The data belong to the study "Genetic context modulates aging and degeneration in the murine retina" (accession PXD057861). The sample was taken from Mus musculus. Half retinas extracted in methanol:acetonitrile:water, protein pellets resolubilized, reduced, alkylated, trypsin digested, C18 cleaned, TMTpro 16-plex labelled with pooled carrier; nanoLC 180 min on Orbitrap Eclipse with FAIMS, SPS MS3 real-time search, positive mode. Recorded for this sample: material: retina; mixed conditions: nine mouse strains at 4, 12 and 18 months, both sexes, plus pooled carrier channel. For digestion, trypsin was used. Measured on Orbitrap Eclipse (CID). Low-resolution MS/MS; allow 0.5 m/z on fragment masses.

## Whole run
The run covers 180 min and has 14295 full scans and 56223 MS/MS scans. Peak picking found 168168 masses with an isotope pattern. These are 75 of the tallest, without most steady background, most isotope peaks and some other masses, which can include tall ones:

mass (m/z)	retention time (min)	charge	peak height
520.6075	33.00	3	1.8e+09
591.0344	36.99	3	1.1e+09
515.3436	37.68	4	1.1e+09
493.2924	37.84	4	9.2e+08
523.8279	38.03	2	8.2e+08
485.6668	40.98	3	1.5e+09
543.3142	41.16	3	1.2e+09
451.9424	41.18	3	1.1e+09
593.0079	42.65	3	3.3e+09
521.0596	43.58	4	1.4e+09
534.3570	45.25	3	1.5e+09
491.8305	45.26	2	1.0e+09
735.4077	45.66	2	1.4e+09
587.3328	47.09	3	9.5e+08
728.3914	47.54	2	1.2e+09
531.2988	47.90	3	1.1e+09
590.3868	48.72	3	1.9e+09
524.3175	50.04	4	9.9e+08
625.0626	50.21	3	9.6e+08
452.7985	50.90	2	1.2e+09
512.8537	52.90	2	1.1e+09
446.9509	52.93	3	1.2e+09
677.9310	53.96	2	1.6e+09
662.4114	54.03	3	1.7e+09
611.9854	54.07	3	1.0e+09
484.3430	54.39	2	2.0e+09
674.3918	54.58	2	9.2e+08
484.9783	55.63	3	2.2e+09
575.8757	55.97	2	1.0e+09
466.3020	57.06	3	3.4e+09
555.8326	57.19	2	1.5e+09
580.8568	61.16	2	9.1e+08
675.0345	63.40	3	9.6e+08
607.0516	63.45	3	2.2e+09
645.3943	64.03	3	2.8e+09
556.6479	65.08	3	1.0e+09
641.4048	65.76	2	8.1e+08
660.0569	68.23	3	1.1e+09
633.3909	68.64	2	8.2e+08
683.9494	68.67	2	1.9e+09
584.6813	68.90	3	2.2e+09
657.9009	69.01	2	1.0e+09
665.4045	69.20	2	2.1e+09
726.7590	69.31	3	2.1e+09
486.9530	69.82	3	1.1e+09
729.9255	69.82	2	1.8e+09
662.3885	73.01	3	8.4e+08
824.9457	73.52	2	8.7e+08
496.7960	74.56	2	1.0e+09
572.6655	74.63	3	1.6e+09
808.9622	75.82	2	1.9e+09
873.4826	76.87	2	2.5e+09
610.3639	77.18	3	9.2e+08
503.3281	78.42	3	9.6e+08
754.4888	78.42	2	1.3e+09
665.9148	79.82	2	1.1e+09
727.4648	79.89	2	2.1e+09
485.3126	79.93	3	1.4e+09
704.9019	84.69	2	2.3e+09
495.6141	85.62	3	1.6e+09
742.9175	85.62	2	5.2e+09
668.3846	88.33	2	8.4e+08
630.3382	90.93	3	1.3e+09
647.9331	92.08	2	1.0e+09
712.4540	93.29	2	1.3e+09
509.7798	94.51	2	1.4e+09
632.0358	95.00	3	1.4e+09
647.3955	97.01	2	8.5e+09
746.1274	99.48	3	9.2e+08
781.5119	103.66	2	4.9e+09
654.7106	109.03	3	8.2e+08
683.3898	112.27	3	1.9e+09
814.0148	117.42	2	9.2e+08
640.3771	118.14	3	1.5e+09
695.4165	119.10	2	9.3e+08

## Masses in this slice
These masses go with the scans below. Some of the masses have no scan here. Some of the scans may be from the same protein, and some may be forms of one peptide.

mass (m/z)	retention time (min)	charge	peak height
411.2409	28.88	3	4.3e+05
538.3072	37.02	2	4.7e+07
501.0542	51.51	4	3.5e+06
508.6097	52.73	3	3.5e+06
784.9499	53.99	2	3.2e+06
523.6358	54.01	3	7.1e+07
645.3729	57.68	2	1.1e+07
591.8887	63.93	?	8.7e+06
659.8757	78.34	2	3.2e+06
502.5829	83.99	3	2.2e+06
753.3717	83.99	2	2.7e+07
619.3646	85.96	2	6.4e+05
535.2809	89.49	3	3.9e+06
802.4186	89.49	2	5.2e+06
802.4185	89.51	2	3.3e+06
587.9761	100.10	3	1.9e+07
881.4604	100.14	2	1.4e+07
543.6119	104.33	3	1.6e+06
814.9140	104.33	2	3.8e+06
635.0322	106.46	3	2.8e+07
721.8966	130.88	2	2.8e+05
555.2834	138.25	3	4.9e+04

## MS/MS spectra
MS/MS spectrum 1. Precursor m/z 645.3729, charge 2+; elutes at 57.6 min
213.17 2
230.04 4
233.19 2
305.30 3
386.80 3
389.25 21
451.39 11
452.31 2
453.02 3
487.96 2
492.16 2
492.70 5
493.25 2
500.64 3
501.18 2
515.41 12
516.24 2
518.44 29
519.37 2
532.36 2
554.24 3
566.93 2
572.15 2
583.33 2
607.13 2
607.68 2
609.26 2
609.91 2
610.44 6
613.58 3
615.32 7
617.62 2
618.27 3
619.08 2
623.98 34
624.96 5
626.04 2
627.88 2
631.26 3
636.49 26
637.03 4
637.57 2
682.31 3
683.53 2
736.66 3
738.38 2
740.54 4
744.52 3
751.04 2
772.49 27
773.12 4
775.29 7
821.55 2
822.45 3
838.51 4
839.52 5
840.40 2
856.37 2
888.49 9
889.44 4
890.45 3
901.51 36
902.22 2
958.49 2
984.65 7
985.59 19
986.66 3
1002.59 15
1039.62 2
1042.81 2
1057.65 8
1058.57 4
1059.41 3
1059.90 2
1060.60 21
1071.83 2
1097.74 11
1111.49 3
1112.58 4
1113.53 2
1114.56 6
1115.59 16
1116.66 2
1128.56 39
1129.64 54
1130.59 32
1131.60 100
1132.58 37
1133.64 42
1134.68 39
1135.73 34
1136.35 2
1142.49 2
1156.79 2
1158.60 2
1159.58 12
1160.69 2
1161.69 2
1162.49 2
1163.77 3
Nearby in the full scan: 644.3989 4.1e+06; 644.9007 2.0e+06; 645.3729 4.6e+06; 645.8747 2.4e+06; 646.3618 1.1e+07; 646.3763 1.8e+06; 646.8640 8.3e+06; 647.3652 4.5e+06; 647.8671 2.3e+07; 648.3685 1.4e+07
Best match: (+304.21)-PLQEETLR
Probability correct: 95%
Protein: Tubby-related protein 1 (Tulp1, Q9Z273)
Matched peaks:
| m/z | ion |
|---|---|
| 389.25 | y3 |
| 518.44 | y4 |
| 888.49 | y7 |
| 515.41 | b2 |
| 772.49 | b4 |
| 901.51 | b5 |
| 1002.59 | b6 |
| 1115.59 | b7 |
| 984.65 | b6-H2O |
| 985.59 | b6-NH3 |
| 1097.74 | b7-H2O |
| 744.52 | a4 |
| 636.49 | prec-H2O^2 |
| 516.24 | b2 isotope |
| 519.37 | y4 isotope |
| 889.44 | y7 isotope |
| 986.66 | b6-NH3 isotope |
| 1116.66 | b7 isotope |

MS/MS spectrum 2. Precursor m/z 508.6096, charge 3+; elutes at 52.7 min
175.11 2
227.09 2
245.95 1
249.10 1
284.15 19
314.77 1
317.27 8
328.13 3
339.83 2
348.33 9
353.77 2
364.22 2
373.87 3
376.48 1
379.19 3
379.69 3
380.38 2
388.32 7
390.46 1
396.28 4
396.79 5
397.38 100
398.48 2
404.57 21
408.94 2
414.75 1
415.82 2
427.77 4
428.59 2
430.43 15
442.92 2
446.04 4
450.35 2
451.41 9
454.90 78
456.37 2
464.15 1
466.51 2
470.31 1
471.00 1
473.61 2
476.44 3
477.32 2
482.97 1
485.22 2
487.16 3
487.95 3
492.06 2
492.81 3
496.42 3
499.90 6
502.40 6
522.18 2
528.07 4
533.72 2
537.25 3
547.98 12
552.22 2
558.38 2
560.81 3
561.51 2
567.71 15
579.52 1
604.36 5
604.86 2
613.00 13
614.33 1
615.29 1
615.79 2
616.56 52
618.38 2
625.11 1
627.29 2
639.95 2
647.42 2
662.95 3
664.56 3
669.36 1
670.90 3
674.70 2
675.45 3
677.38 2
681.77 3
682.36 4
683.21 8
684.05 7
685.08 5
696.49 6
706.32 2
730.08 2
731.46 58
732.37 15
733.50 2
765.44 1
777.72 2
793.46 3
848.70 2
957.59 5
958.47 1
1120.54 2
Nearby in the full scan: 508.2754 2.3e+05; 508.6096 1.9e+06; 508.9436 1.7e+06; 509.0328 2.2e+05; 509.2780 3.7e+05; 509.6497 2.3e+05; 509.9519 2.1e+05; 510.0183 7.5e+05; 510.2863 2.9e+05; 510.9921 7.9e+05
Best match: (+304.21)-VPDDPEHLAAR
Probability correct: 99%
Protein: Lambda-crystallin homolog (Cryl1, Q99KP3)
Matched peaks:
| m/z | ion |
|---|---|
| 317.27 | y3 |
| 430.43 | y4 |
| 284.15 | y5^2 |
| 696.49 | y6 |
| 793.46 | y7 |
| 397.38 | y7^2 |
| 454.90 | y8^2 |
| 560.81 | y10^2 |
| 404.57 | b1 |
| 616.56 | b3 |
| 731.46 | b4 |
| 957.59 | b6 |
| 547.98 | b7^2 |
| 675.45 | b10^2 |
| 732.37 | b4 isotope |
| 958.47 | b6 isotope |

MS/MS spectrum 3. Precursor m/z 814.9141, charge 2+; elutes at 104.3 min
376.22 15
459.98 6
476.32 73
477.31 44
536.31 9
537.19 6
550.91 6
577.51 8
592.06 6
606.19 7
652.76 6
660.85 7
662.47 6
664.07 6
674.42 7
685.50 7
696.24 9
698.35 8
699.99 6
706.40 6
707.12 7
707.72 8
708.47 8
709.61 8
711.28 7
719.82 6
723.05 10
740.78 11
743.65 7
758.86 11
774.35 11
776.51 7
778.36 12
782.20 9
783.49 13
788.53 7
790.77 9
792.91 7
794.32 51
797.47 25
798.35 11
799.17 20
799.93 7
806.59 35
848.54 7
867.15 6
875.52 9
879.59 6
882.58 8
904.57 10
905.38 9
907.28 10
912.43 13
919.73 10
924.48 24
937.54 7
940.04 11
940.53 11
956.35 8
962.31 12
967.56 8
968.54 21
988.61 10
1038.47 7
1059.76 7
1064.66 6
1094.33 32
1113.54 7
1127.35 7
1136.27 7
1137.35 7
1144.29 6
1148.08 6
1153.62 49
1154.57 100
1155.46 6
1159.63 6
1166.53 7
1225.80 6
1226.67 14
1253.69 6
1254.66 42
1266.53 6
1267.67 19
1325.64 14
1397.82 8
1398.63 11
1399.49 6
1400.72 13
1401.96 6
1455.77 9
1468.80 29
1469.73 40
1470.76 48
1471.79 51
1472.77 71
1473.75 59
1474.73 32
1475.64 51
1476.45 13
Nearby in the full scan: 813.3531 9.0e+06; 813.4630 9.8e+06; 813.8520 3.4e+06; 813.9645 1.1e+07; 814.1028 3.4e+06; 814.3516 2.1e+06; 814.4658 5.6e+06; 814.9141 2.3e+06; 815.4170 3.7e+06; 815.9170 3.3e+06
Best match: (+304.21)-AC(+57.02)GLNFADLMGR
Probability correct: 90%
Protein: Synaptic vesicle membrane protein VAT-1 homolog (Vat1, Q62465)
Matched peaks:
| m/z | ion |
|---|---|
| 476.32 | y4 |
| 662.47 | y6 |
| 1253.69 | y11 |
| 376.22 | b1 |
| 536.31 | b2 |
| 706.40 | b4 |
| 967.56 | b6 |
| 1038.47 | b7 |
| 1153.62 | b8 |
| 1266.53 | b9 |
| 1397.82 | b10 |

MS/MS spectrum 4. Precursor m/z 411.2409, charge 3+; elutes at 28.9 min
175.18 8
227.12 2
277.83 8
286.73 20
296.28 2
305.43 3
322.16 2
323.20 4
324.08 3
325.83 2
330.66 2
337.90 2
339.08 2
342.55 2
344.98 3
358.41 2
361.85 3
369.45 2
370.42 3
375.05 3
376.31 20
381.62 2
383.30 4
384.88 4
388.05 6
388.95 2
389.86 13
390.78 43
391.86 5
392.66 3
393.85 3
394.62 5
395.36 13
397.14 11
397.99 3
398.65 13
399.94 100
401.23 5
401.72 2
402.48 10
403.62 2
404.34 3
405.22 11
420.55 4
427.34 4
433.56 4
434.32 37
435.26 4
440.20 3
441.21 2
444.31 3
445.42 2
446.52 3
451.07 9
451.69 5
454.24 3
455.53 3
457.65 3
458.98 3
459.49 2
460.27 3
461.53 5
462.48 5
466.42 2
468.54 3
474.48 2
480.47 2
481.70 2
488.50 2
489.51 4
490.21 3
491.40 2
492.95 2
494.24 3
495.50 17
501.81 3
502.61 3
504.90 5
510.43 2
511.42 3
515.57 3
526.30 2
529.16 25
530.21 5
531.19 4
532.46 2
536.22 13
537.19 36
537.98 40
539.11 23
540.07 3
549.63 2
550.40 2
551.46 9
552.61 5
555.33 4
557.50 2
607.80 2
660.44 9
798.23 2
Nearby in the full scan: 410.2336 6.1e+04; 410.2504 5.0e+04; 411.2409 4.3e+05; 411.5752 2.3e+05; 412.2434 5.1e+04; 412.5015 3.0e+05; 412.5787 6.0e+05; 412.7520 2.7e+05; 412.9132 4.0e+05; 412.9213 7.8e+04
Best match: (+304.21)-EPEALGRR
Probability correct: 50%
Protein: Taste receptor cell protein 1 (Trcg1, Q58Y74), if the peptide is right
Matched peaks:
| m/z | ion |
|---|---|
| 175.18 | y1 |
| 286.73 | y5^2 |
| 399.94 | y7^2 |
| 434.32 | b1 |
| 660.44 | b3 |
| 529.16 | b7^2 |
| 390.78 | y7-H2O^2 |
| 435.26 | b1 isotope |

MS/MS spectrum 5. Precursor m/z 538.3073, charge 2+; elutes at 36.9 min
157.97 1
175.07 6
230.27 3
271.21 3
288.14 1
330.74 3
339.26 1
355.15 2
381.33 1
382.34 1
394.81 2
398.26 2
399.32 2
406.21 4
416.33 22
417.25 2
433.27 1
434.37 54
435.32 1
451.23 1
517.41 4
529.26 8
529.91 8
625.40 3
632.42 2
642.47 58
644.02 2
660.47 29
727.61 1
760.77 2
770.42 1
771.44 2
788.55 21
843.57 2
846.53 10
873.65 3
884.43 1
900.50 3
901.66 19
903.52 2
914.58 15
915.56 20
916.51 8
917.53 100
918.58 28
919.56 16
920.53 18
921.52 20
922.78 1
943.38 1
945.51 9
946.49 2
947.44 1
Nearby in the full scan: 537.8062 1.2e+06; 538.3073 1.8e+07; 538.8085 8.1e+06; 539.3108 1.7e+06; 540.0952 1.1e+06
Best match: (+304.21)-EPEAGLR
Probability correct: 50%
Also possible: (+304.21)-EPEALGR [5%]
Matched peaks, assuming the first:
| m/z | ion |
|---|---|
| 175.07 | y1 |
| 416.33 | y4 |
| 642.47 | y6 |
| 434.37 | b1 |
| 660.47 | b3 |
| 788.55 | b5 |
| 901.66 | b6 |
| 271.21 | y2-NH3 |
| 625.40 | y6-NH3 |
| 771.44 | b5-NH3 |
| 632.42 | a3 |
| 873.65 | a6 |
| 417.25 | y4 isotope |
| 435.32 | b1 isotope |

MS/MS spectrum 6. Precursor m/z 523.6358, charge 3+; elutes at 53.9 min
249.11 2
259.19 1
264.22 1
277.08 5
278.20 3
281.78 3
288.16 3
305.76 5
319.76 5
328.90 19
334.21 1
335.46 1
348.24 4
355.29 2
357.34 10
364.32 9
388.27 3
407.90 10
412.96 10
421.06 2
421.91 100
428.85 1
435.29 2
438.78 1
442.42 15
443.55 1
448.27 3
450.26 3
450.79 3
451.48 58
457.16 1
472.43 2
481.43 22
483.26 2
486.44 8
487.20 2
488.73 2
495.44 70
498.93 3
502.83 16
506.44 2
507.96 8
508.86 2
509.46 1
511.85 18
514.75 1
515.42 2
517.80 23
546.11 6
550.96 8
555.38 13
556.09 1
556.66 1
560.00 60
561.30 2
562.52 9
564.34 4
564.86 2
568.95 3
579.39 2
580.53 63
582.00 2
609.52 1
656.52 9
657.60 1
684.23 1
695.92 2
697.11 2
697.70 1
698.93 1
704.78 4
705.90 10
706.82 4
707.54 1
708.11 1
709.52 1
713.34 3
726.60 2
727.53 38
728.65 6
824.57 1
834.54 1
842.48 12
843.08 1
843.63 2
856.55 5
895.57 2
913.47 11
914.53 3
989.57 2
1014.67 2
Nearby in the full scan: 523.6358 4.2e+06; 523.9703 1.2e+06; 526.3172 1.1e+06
Best match: (+304.21)-HLTGEFEK(+304.21)
Probability correct: 99%
Protein: GTP-binding nuclear protein Ran (Ran, P62827) (or a close relative)
Matched peaks:
| m/z | ion |
|---|---|
| 451.48 | y1 |
| 580.53 | y2 |
| 727.53 | y3 |
| 364.32 | y3^2 |
| 856.55 | y4 |
| 913.47 | y5 |
| 507.96 | y6^2 |
| 564.34 | y7^2 |
| 442.42 | b1 |
| 555.38 | b2 |
| 656.52 | b3 |
| 328.90 | b3^2 |
| 713.34 | b4 |
| 357.34 | b4^2 |
| 842.48 | b5 |
| 421.91 | b5^2 |
| 495.44 | b6^2 |
| 560.00 | b7^2 |
| 562.52 | y2-H2O |
| 412.96 | b5-H2O^2 |
| 550.96 | b7-H2O^2 |
| 517.80 | prec-H2O^3 |
| 443.55 | b1 isotope |
| 657.60 | b3 isotope |
| 728.65 | y3 isotope |
| 914.53 | y5 isotope |

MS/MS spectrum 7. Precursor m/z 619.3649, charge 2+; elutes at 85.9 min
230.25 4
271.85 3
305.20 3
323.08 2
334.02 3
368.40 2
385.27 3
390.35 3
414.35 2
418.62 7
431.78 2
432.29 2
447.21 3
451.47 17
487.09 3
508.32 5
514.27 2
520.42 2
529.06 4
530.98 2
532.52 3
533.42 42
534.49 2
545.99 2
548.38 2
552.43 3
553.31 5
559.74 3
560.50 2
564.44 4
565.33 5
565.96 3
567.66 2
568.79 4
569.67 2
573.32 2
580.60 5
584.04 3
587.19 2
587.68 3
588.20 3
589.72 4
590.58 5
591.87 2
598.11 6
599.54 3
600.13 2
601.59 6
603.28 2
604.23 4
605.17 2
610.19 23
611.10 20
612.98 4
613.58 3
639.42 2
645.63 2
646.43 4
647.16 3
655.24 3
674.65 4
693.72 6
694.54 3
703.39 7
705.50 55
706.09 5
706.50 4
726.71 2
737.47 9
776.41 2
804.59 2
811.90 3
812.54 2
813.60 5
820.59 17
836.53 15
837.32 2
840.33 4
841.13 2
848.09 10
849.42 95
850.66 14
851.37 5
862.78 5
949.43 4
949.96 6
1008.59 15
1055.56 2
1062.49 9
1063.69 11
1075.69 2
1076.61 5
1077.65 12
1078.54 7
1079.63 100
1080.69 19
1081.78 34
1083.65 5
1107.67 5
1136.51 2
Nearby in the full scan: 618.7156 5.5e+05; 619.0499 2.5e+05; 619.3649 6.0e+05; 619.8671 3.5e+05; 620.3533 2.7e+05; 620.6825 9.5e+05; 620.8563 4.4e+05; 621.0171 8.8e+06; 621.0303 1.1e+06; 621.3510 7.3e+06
Best match: (+304.21)-IDGFVLNR
Probability correct: 99%
Protein: Lambda-crystallin homolog (Cryl1, Q99KP3)
Matched peaks:
| m/z | ion |
|---|---|
| 705.50 | y6 |
| 820.59 | y7 |
| 533.42 | b2 |
| 737.47 | b4 |
| 836.53 | b5 |
| 1063.69 | b7 |
| 385.27 | y3-NH3 |
| 390.35 | a1 |
| 534.49 | b2 isotope |

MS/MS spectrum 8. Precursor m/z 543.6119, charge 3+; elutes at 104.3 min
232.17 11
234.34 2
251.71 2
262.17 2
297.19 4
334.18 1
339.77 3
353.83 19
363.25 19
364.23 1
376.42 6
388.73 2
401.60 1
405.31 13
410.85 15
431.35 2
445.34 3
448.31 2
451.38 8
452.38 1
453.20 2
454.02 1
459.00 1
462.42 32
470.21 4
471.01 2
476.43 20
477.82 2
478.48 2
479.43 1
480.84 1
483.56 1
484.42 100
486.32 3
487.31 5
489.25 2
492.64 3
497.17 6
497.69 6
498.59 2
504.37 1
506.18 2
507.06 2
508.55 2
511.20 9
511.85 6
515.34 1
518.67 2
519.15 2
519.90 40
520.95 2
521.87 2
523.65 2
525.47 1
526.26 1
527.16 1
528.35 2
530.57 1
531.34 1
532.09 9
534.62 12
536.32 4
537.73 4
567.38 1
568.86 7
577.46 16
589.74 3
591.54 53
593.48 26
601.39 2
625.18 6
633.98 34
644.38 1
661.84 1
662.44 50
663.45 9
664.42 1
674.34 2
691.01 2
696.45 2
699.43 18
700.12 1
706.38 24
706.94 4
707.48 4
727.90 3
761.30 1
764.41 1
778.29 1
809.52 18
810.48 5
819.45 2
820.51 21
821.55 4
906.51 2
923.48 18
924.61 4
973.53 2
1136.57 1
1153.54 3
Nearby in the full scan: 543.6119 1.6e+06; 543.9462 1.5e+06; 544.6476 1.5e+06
Same neutral mass as scan 3, at another charge and at about the same time. Recurring here: that scan's b1, b2, b4, b8, y4 and y6.
Best match: (+304.21)-AC(+57.02)GLNFADLMGR
Probability correct: 99%
Protein: Synaptic vesicle membrane protein VAT-1 homolog (Vat1, Q62465)
Matched peaks:
| m/z | ion |
|---|---|
| 232.17 | y2 |
| 363.25 | y3 |
| 476.43 | y4 |
| 591.54 | y5 |
| 662.44 | y6 |
| 809.52 | y7 |
| 405.31 | y7^2 |
| 923.48 | y8 |
| 462.42 | y8^2 |
| 376.42 | b1 |
| 536.32 | b2 |
| 593.48 | b3 |
| 706.38 | b4 |
| 353.83 | b4^2 |
| 820.51 | b5 |
| 410.85 | b5^2 |
| 484.42 | b6^2 |
| 519.90 | b7^2 |
| 1153.54 | b8 |
| 577.46 | b8^2 |
| 633.98 | b9^2 |
| 699.43 | b10^2 |
| 727.90 | b11^2 |
| 364.23 | y3 isotope |
| 663.45 | y6 isotope |
| 810.48 | y7 isotope |
| 821.55 | b5 isotope |
| 924.61 | y8 isotope |

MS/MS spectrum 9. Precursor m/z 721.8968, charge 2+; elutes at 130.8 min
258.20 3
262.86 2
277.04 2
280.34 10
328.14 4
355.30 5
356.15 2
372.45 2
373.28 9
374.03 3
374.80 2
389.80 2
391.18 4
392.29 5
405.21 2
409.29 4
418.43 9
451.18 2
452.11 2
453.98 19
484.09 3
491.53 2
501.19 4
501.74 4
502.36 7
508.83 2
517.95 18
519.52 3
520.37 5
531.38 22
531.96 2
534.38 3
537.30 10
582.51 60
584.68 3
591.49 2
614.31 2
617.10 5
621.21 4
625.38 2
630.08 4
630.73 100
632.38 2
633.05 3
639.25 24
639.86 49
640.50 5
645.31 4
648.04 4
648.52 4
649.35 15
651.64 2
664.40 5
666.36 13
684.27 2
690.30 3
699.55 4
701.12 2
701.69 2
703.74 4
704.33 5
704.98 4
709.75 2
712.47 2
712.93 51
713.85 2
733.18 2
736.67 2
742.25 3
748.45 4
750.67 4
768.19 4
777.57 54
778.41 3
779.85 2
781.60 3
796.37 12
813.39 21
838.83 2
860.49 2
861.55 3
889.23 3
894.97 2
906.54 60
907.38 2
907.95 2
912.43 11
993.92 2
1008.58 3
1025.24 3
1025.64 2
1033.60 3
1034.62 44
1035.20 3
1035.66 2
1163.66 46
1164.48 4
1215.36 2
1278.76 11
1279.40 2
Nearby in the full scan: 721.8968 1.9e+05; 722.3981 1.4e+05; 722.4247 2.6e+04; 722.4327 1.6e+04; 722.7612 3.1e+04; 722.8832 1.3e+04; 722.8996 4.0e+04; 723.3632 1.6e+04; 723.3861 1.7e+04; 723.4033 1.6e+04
Best match: (+304.21)-LIVFEQENF
Probability correct: 99%
Protein: Beta-crystallin B1 (Crybb1, Q9WVJ5)
Matched peaks:
| m/z | ion |
|---|---|
| 280.34 | y2 |
| 409.29 | y3 |
| 537.30 | y4 |
| 666.36 | y5 |
| 813.39 | y6 |
| 912.43 | y7 |
| 1025.64 | y8 |
| 418.43 | b1 |
| 531.38 | b2 |
| 777.57 | b4 |
| 906.54 | b5 |
| 1034.62 | b6 |
| 1163.66 | b7 |
| 391.18 | y3-H2O |
| 392.29 | y3-NH3 |
| 649.35 | y5-NH3 |
| 796.37 | y6-NH3 |
| 1008.58 | y8-NH3 |
| 712.93 | prec-H2O^2 |
| 778.41 | b4 isotope |
| 907.38 | b5 isotope |
| 1164.48 | b7 isotope |

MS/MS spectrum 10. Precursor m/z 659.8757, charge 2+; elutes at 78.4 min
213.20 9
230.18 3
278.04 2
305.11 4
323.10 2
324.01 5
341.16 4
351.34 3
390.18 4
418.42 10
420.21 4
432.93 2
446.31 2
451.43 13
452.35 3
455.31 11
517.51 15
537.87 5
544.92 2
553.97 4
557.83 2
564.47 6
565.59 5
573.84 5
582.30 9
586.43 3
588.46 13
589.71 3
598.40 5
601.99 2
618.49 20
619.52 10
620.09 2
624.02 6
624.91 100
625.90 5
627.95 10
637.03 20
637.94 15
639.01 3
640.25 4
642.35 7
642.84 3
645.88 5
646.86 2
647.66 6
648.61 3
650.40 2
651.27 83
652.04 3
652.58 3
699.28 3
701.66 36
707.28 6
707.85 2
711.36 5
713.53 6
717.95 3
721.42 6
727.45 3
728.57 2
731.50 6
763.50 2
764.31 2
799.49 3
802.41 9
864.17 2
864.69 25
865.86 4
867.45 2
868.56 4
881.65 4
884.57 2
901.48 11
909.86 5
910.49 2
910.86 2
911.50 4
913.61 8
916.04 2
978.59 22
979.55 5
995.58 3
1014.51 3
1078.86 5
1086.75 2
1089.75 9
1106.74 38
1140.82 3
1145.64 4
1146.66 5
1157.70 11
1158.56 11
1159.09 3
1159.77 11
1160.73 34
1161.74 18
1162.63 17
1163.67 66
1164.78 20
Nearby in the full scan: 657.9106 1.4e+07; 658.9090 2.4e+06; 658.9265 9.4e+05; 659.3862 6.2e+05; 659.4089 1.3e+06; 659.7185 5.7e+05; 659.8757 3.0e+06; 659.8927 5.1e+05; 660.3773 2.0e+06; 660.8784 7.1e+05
Best match: (+304.21)-LVALYNQGH
Probability correct: 99%
Protein: Synaptic vesicle membrane protein VAT-1 homolog (Vat1, Q62465)
Matched peaks:
| m/z | ion |
|---|---|
| 213.20 | y2 |
| 341.16 | y3 |
| 455.31 | y4 |
| 618.49 | y5 |
| 731.50 | y6 |
| 802.41 | y7 |
| 901.48 | y8 |
| 451.43 | y8^2 |
| 418.42 | b1 |
| 517.51 | b2 |
| 588.46 | b3 |
| 701.66 | b4 |
| 864.69 | b5 |
| 978.59 | b6 |
| 1106.74 | b7 |
| 1163.67 | b8 |
| 884.57 | y8-NH3 |
| 1089.75 | b7-NH3 |
| 1146.66 | b8-NH3 |
| 651.27 | prec-H2O^2 |
| 619.52 | y5 isotope |
| 865.86 | b5 isotope |
| 979.55 | b6 isotope |
| 1164.78 | b8 isotope |

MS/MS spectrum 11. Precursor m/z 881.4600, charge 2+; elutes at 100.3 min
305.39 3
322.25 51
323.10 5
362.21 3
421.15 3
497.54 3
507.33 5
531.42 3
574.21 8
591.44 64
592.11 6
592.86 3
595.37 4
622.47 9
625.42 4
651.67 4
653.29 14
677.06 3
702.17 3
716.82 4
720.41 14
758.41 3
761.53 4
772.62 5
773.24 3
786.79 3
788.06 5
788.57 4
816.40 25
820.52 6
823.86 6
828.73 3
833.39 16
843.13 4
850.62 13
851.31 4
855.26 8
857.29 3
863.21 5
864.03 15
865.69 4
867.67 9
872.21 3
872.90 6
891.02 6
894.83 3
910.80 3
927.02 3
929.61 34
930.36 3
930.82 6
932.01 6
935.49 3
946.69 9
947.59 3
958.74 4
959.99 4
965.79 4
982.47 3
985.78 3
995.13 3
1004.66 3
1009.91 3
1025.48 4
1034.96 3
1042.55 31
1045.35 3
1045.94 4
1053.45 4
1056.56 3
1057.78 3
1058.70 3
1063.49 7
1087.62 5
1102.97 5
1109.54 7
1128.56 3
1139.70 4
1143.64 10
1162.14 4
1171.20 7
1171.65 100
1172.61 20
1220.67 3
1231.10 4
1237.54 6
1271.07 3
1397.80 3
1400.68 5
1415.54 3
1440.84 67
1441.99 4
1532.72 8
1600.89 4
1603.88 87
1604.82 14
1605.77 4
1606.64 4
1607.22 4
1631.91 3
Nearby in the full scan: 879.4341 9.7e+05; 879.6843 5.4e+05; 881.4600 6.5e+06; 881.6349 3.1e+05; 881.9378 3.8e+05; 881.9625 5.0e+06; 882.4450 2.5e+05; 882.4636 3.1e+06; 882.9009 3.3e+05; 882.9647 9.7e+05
Best match: (+304.21)-GYQYLLEPGDFR
Probability correct: 99%
Protein: Beta-crystallin B1 (Crybb1, Q9WVJ5)
Matched peaks:
| m/z | ion |
|---|---|
| 322.25 | y2 |
| 591.44 | y5 |
| 720.41 | y6 |
| 833.39 | y7 |
| 946.69 | y8 |
| 1109.54 | y9 |
| 1237.54 | y10 |
| 1400.68 | y11 |
| 362.21 | b1 |
| 653.29 | b3 |
| 816.40 | b4 |
| 929.61 | b5 |
| 1042.55 | b6 |
| 1171.65 | b7 |
| 1440.84 | b10 |
| 574.21 | y5-NH3 |
| 1220.67 | y10-NH3 |
| 507.33 | b2-H2O |
| 1025.48 | b6-NH3 |
| 625.42 | a3 |
| 788.57 | a4 |
| 1143.64 | a7 |
| 947.59 | y8 isotope |
| 1172.61 | b7 isotope |
| 1441.99 | b10 isotope |

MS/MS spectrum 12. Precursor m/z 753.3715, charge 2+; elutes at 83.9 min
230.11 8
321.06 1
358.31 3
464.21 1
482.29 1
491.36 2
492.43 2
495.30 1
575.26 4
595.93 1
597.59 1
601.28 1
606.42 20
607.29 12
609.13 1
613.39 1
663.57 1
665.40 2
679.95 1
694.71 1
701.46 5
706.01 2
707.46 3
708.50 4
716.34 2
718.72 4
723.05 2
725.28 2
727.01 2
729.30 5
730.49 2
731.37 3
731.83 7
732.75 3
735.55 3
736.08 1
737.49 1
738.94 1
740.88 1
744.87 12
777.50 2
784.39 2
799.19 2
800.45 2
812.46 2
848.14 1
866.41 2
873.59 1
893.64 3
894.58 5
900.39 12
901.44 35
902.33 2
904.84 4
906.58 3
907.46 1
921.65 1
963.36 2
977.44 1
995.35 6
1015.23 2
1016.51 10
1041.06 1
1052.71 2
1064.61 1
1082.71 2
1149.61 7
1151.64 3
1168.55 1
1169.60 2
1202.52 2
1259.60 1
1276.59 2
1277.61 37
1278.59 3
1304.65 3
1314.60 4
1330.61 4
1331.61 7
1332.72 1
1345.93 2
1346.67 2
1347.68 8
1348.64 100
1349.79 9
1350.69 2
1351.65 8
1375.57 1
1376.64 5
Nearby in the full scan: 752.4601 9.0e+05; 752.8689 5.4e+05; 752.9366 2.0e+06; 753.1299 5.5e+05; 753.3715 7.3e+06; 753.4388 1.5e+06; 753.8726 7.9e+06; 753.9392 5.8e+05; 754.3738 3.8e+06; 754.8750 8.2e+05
Best match: (+304.21)-WDTWTSSYR
Probability correct: 90%
Protein: Beta-crystallin B1 (Crybb1, Q9WVJ5)
Matched peaks:
| m/z | ion |
|---|---|
| 900.39 | y7 |
| 606.42 | b2 |
| 707.46 | b3 |
| 893.64 | b4 |
| 1331.61 | b8 |
| 1332.72 | b8 isotope |

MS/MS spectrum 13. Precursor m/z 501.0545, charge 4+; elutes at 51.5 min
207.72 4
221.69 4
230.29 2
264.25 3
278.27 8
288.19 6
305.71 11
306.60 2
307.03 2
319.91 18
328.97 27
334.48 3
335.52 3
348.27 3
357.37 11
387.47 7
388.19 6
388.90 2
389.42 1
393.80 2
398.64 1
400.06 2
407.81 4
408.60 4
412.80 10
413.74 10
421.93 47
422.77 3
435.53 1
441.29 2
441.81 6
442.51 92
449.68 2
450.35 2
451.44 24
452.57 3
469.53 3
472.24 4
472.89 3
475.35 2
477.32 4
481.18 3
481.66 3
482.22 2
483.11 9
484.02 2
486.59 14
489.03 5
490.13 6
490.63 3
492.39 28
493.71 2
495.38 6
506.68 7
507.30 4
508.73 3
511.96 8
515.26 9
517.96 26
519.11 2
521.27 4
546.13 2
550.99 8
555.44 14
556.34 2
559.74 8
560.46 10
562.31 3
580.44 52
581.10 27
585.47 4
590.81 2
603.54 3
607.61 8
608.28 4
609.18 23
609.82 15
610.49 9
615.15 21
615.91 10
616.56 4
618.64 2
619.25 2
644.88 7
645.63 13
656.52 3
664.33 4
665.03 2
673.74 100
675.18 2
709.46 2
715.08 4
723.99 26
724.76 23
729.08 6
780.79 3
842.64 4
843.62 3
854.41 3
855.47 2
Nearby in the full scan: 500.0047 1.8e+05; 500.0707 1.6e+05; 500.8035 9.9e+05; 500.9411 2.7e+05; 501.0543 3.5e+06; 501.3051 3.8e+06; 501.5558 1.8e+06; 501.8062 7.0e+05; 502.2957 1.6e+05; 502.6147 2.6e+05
Relative to scan 6, the neutral mass is about 432.30 Da heavier. Recurring here: that scan's b2, b3, b3^2, b4^2, b5, b5^2 and y1. Moved by the same mass, divided by the ion's charge: scan 6's y3^2 to 580.44 (y4^2 here), y6^2 to 723.99 (y7^2 here).
Best match: (+304.21)-HLTGEFEK(+304.21)K(+304.21)
Probability correct: 99%
Protein: GTP-binding nuclear protein Ran (Ran, P62827)
Matched peaks:
| m/z | ion |
|---|---|
| 451.44 | y1 |
| 580.44 | y4^2 |
| 673.74 | y6^2 |
| 723.99 | y7^2 |
| 483.11 | y7^3 |
| 555.44 | b2 |
| 656.52 | b3 |
| 328.97 | b3^2 |
| 357.37 | b4^2 |
| 842.64 | b5 |
| 421.93 | b5^2 |
| 517.96 | b8^3 |
| 412.80 | b5-H2O^2 |
| 486.59 | b6-H2O^2 |
| 442.51 | b1 or y2^2 |
| 452.57 | y1 isotope |
| 556.34 | b2 isotope |

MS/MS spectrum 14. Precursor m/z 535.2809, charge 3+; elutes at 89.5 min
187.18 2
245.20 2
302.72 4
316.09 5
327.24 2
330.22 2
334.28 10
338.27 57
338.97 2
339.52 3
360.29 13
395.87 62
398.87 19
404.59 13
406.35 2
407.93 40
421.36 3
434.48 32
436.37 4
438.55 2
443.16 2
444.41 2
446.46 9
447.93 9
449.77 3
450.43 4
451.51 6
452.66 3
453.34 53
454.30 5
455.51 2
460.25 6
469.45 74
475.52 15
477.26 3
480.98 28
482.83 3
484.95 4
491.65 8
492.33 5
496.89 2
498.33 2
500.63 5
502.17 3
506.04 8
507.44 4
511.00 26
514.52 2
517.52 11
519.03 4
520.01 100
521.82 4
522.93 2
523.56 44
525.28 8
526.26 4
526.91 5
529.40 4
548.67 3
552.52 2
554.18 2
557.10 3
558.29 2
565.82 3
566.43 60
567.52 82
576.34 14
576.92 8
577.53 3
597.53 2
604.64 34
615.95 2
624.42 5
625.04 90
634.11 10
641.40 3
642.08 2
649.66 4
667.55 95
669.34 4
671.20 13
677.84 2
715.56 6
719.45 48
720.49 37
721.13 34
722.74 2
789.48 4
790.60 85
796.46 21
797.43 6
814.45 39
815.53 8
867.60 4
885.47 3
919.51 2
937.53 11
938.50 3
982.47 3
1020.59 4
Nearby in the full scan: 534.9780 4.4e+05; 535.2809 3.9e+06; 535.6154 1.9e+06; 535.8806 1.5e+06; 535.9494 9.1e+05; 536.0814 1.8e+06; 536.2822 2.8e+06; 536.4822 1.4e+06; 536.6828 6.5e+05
Best match: (+304.21)-VAEDAFTLDYR
Probability correct: 99%
Protein: Tubby-related protein 1 (Tulp1, Q9Z273)
Matched peaks:
| m/z | ion |
|---|---|
| 338.27 | y2 |
| 453.34 | y3 |
| 566.43 | y4 |
| 667.55 | y5 |
| 334.28 | y5^2 |
| 814.45 | y6 |
| 407.93 | y6^2 |
| 885.47 | y7 |
| 404.59 | b1 |
| 475.52 | b2 |
| 604.64 | b3 |
| 719.45 | b4 |
| 360.29 | b4^2 |
| 790.60 | b5 |
| 395.87 | b5^2 |
| 937.53 | b6 |
| 469.45 | b6^2 |
| 520.01 | b7^2 |
| 634.11 | b9^2 |
| 796.46 | y6-H2O |
| 398.87 | y6-H2O^2 |
| 511.00 | b7-H2O^2 |
| 567.52 | b8-H2O^2 |
| 625.04 | b9-H2O^2 |
| 576.34 | b8^2 or a3 |
| 454.30 | y3 isotope |
| 797.43 | y6-H2O isotope |
| 815.53 | y6 isotope |
| 938.50 | b6 isotope |

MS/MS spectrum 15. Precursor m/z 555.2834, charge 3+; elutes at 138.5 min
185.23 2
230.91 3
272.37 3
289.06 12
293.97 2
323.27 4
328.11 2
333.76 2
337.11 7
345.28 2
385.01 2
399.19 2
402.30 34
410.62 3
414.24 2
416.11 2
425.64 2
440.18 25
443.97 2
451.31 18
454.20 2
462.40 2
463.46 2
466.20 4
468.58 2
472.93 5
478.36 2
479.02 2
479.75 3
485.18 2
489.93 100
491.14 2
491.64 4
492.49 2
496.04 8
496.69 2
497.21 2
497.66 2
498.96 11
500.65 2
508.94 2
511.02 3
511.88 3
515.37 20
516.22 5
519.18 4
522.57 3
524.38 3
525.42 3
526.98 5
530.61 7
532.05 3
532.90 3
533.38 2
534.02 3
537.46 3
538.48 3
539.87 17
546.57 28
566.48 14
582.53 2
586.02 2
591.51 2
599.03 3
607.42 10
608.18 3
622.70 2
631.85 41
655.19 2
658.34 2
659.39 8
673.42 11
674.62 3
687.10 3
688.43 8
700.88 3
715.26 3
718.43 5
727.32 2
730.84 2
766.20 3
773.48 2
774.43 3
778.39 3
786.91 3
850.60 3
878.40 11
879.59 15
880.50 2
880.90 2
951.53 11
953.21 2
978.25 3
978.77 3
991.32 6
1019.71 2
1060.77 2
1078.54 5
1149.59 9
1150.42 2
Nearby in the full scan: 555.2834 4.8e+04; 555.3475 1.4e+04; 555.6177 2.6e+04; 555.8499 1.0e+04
Best match: unknown

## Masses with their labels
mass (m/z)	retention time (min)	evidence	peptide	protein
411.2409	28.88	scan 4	(+304.21)-EPEALGRR (only a guess)	Trcg1, if the peptide is right
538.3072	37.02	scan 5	(+304.21)-EPEAGLR (uncertain)	-
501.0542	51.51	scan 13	(+304.21)-HLTGEFEK(+304.21)K(+304.21)	Ran
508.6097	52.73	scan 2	(+304.21)-VPDDPEHLAAR	Cryl1
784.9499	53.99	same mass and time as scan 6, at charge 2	(+304.21)-HLTGEFEK(+304.21)	Ran (or a close relative)
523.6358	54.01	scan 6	(+304.21)-HLTGEFEK(+304.21)	Ran (or a close relative)
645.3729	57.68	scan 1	(+304.21)-PLQEETLR	Tulp1
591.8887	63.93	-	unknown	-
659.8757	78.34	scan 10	(+304.21)-LVALYNQGH	Vat1
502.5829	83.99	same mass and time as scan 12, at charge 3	(+304.21)-WDTWTSSYR	Crybb1
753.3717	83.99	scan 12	(+304.21)-WDTWTSSYR	Crybb1
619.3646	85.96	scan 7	(+304.21)-IDGFVLNR	Cryl1
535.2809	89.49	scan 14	(+304.21)-VAEDAFTLDYR	Tulp1
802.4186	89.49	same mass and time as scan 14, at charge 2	(+304.21)-VAEDAFTLDYR	Tulp1
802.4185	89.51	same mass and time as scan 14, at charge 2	(+304.21)-VAEDAFTLDYR	Tulp1
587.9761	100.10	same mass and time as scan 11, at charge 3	(+304.21)-GYQYLLEPGDFR	Crybb1
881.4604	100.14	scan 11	(+304.21)-GYQYLLEPGDFR	Crybb1
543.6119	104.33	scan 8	(+304.21)-AC(+57.02)GLNFADLMGR	Vat1
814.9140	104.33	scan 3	(+304.21)-AC(+57.02)GLNFADLMGR	Vat1
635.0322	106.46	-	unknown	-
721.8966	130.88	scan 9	(+304.21)-LIVFEQENF	Crybb1
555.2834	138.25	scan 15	unknown	-

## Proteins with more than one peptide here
- Scans 1 and 14: 2 peptides of Tubby-related protein 1 (Tulp1, Q9Z273). These scans cover residues 2-9 and 510-520 of its 543 residues.
- Scans 2 and 7: 2 peptides of Lambda-crystallin homolog (Cryl1, Q99KP3). These scans cover residues 190-197 and 288-298 of its 319 residues.
- Scans 3, 8 and 10: 2 peptides of Synaptic vesicle membrane protein VAT-1 homolog (Vat1, Q62465). These scans cover residues 98-109 and 358-366 of its 406 residues.
- Scans 6 and 13: 2 peptides of GTP-binding nuclear protein Ran (Ran, P62827). These scans cover residues 30-38 of its 216 residues. 1 of the peptides could also come from a close relative.
- Scans 9, 11 and 12: 3 peptides of Beta-crystallin B1 (Crybb1, Q9WVJ5). These scans cover residues 59-67, 122-130 and 201-212 of its 250 residues.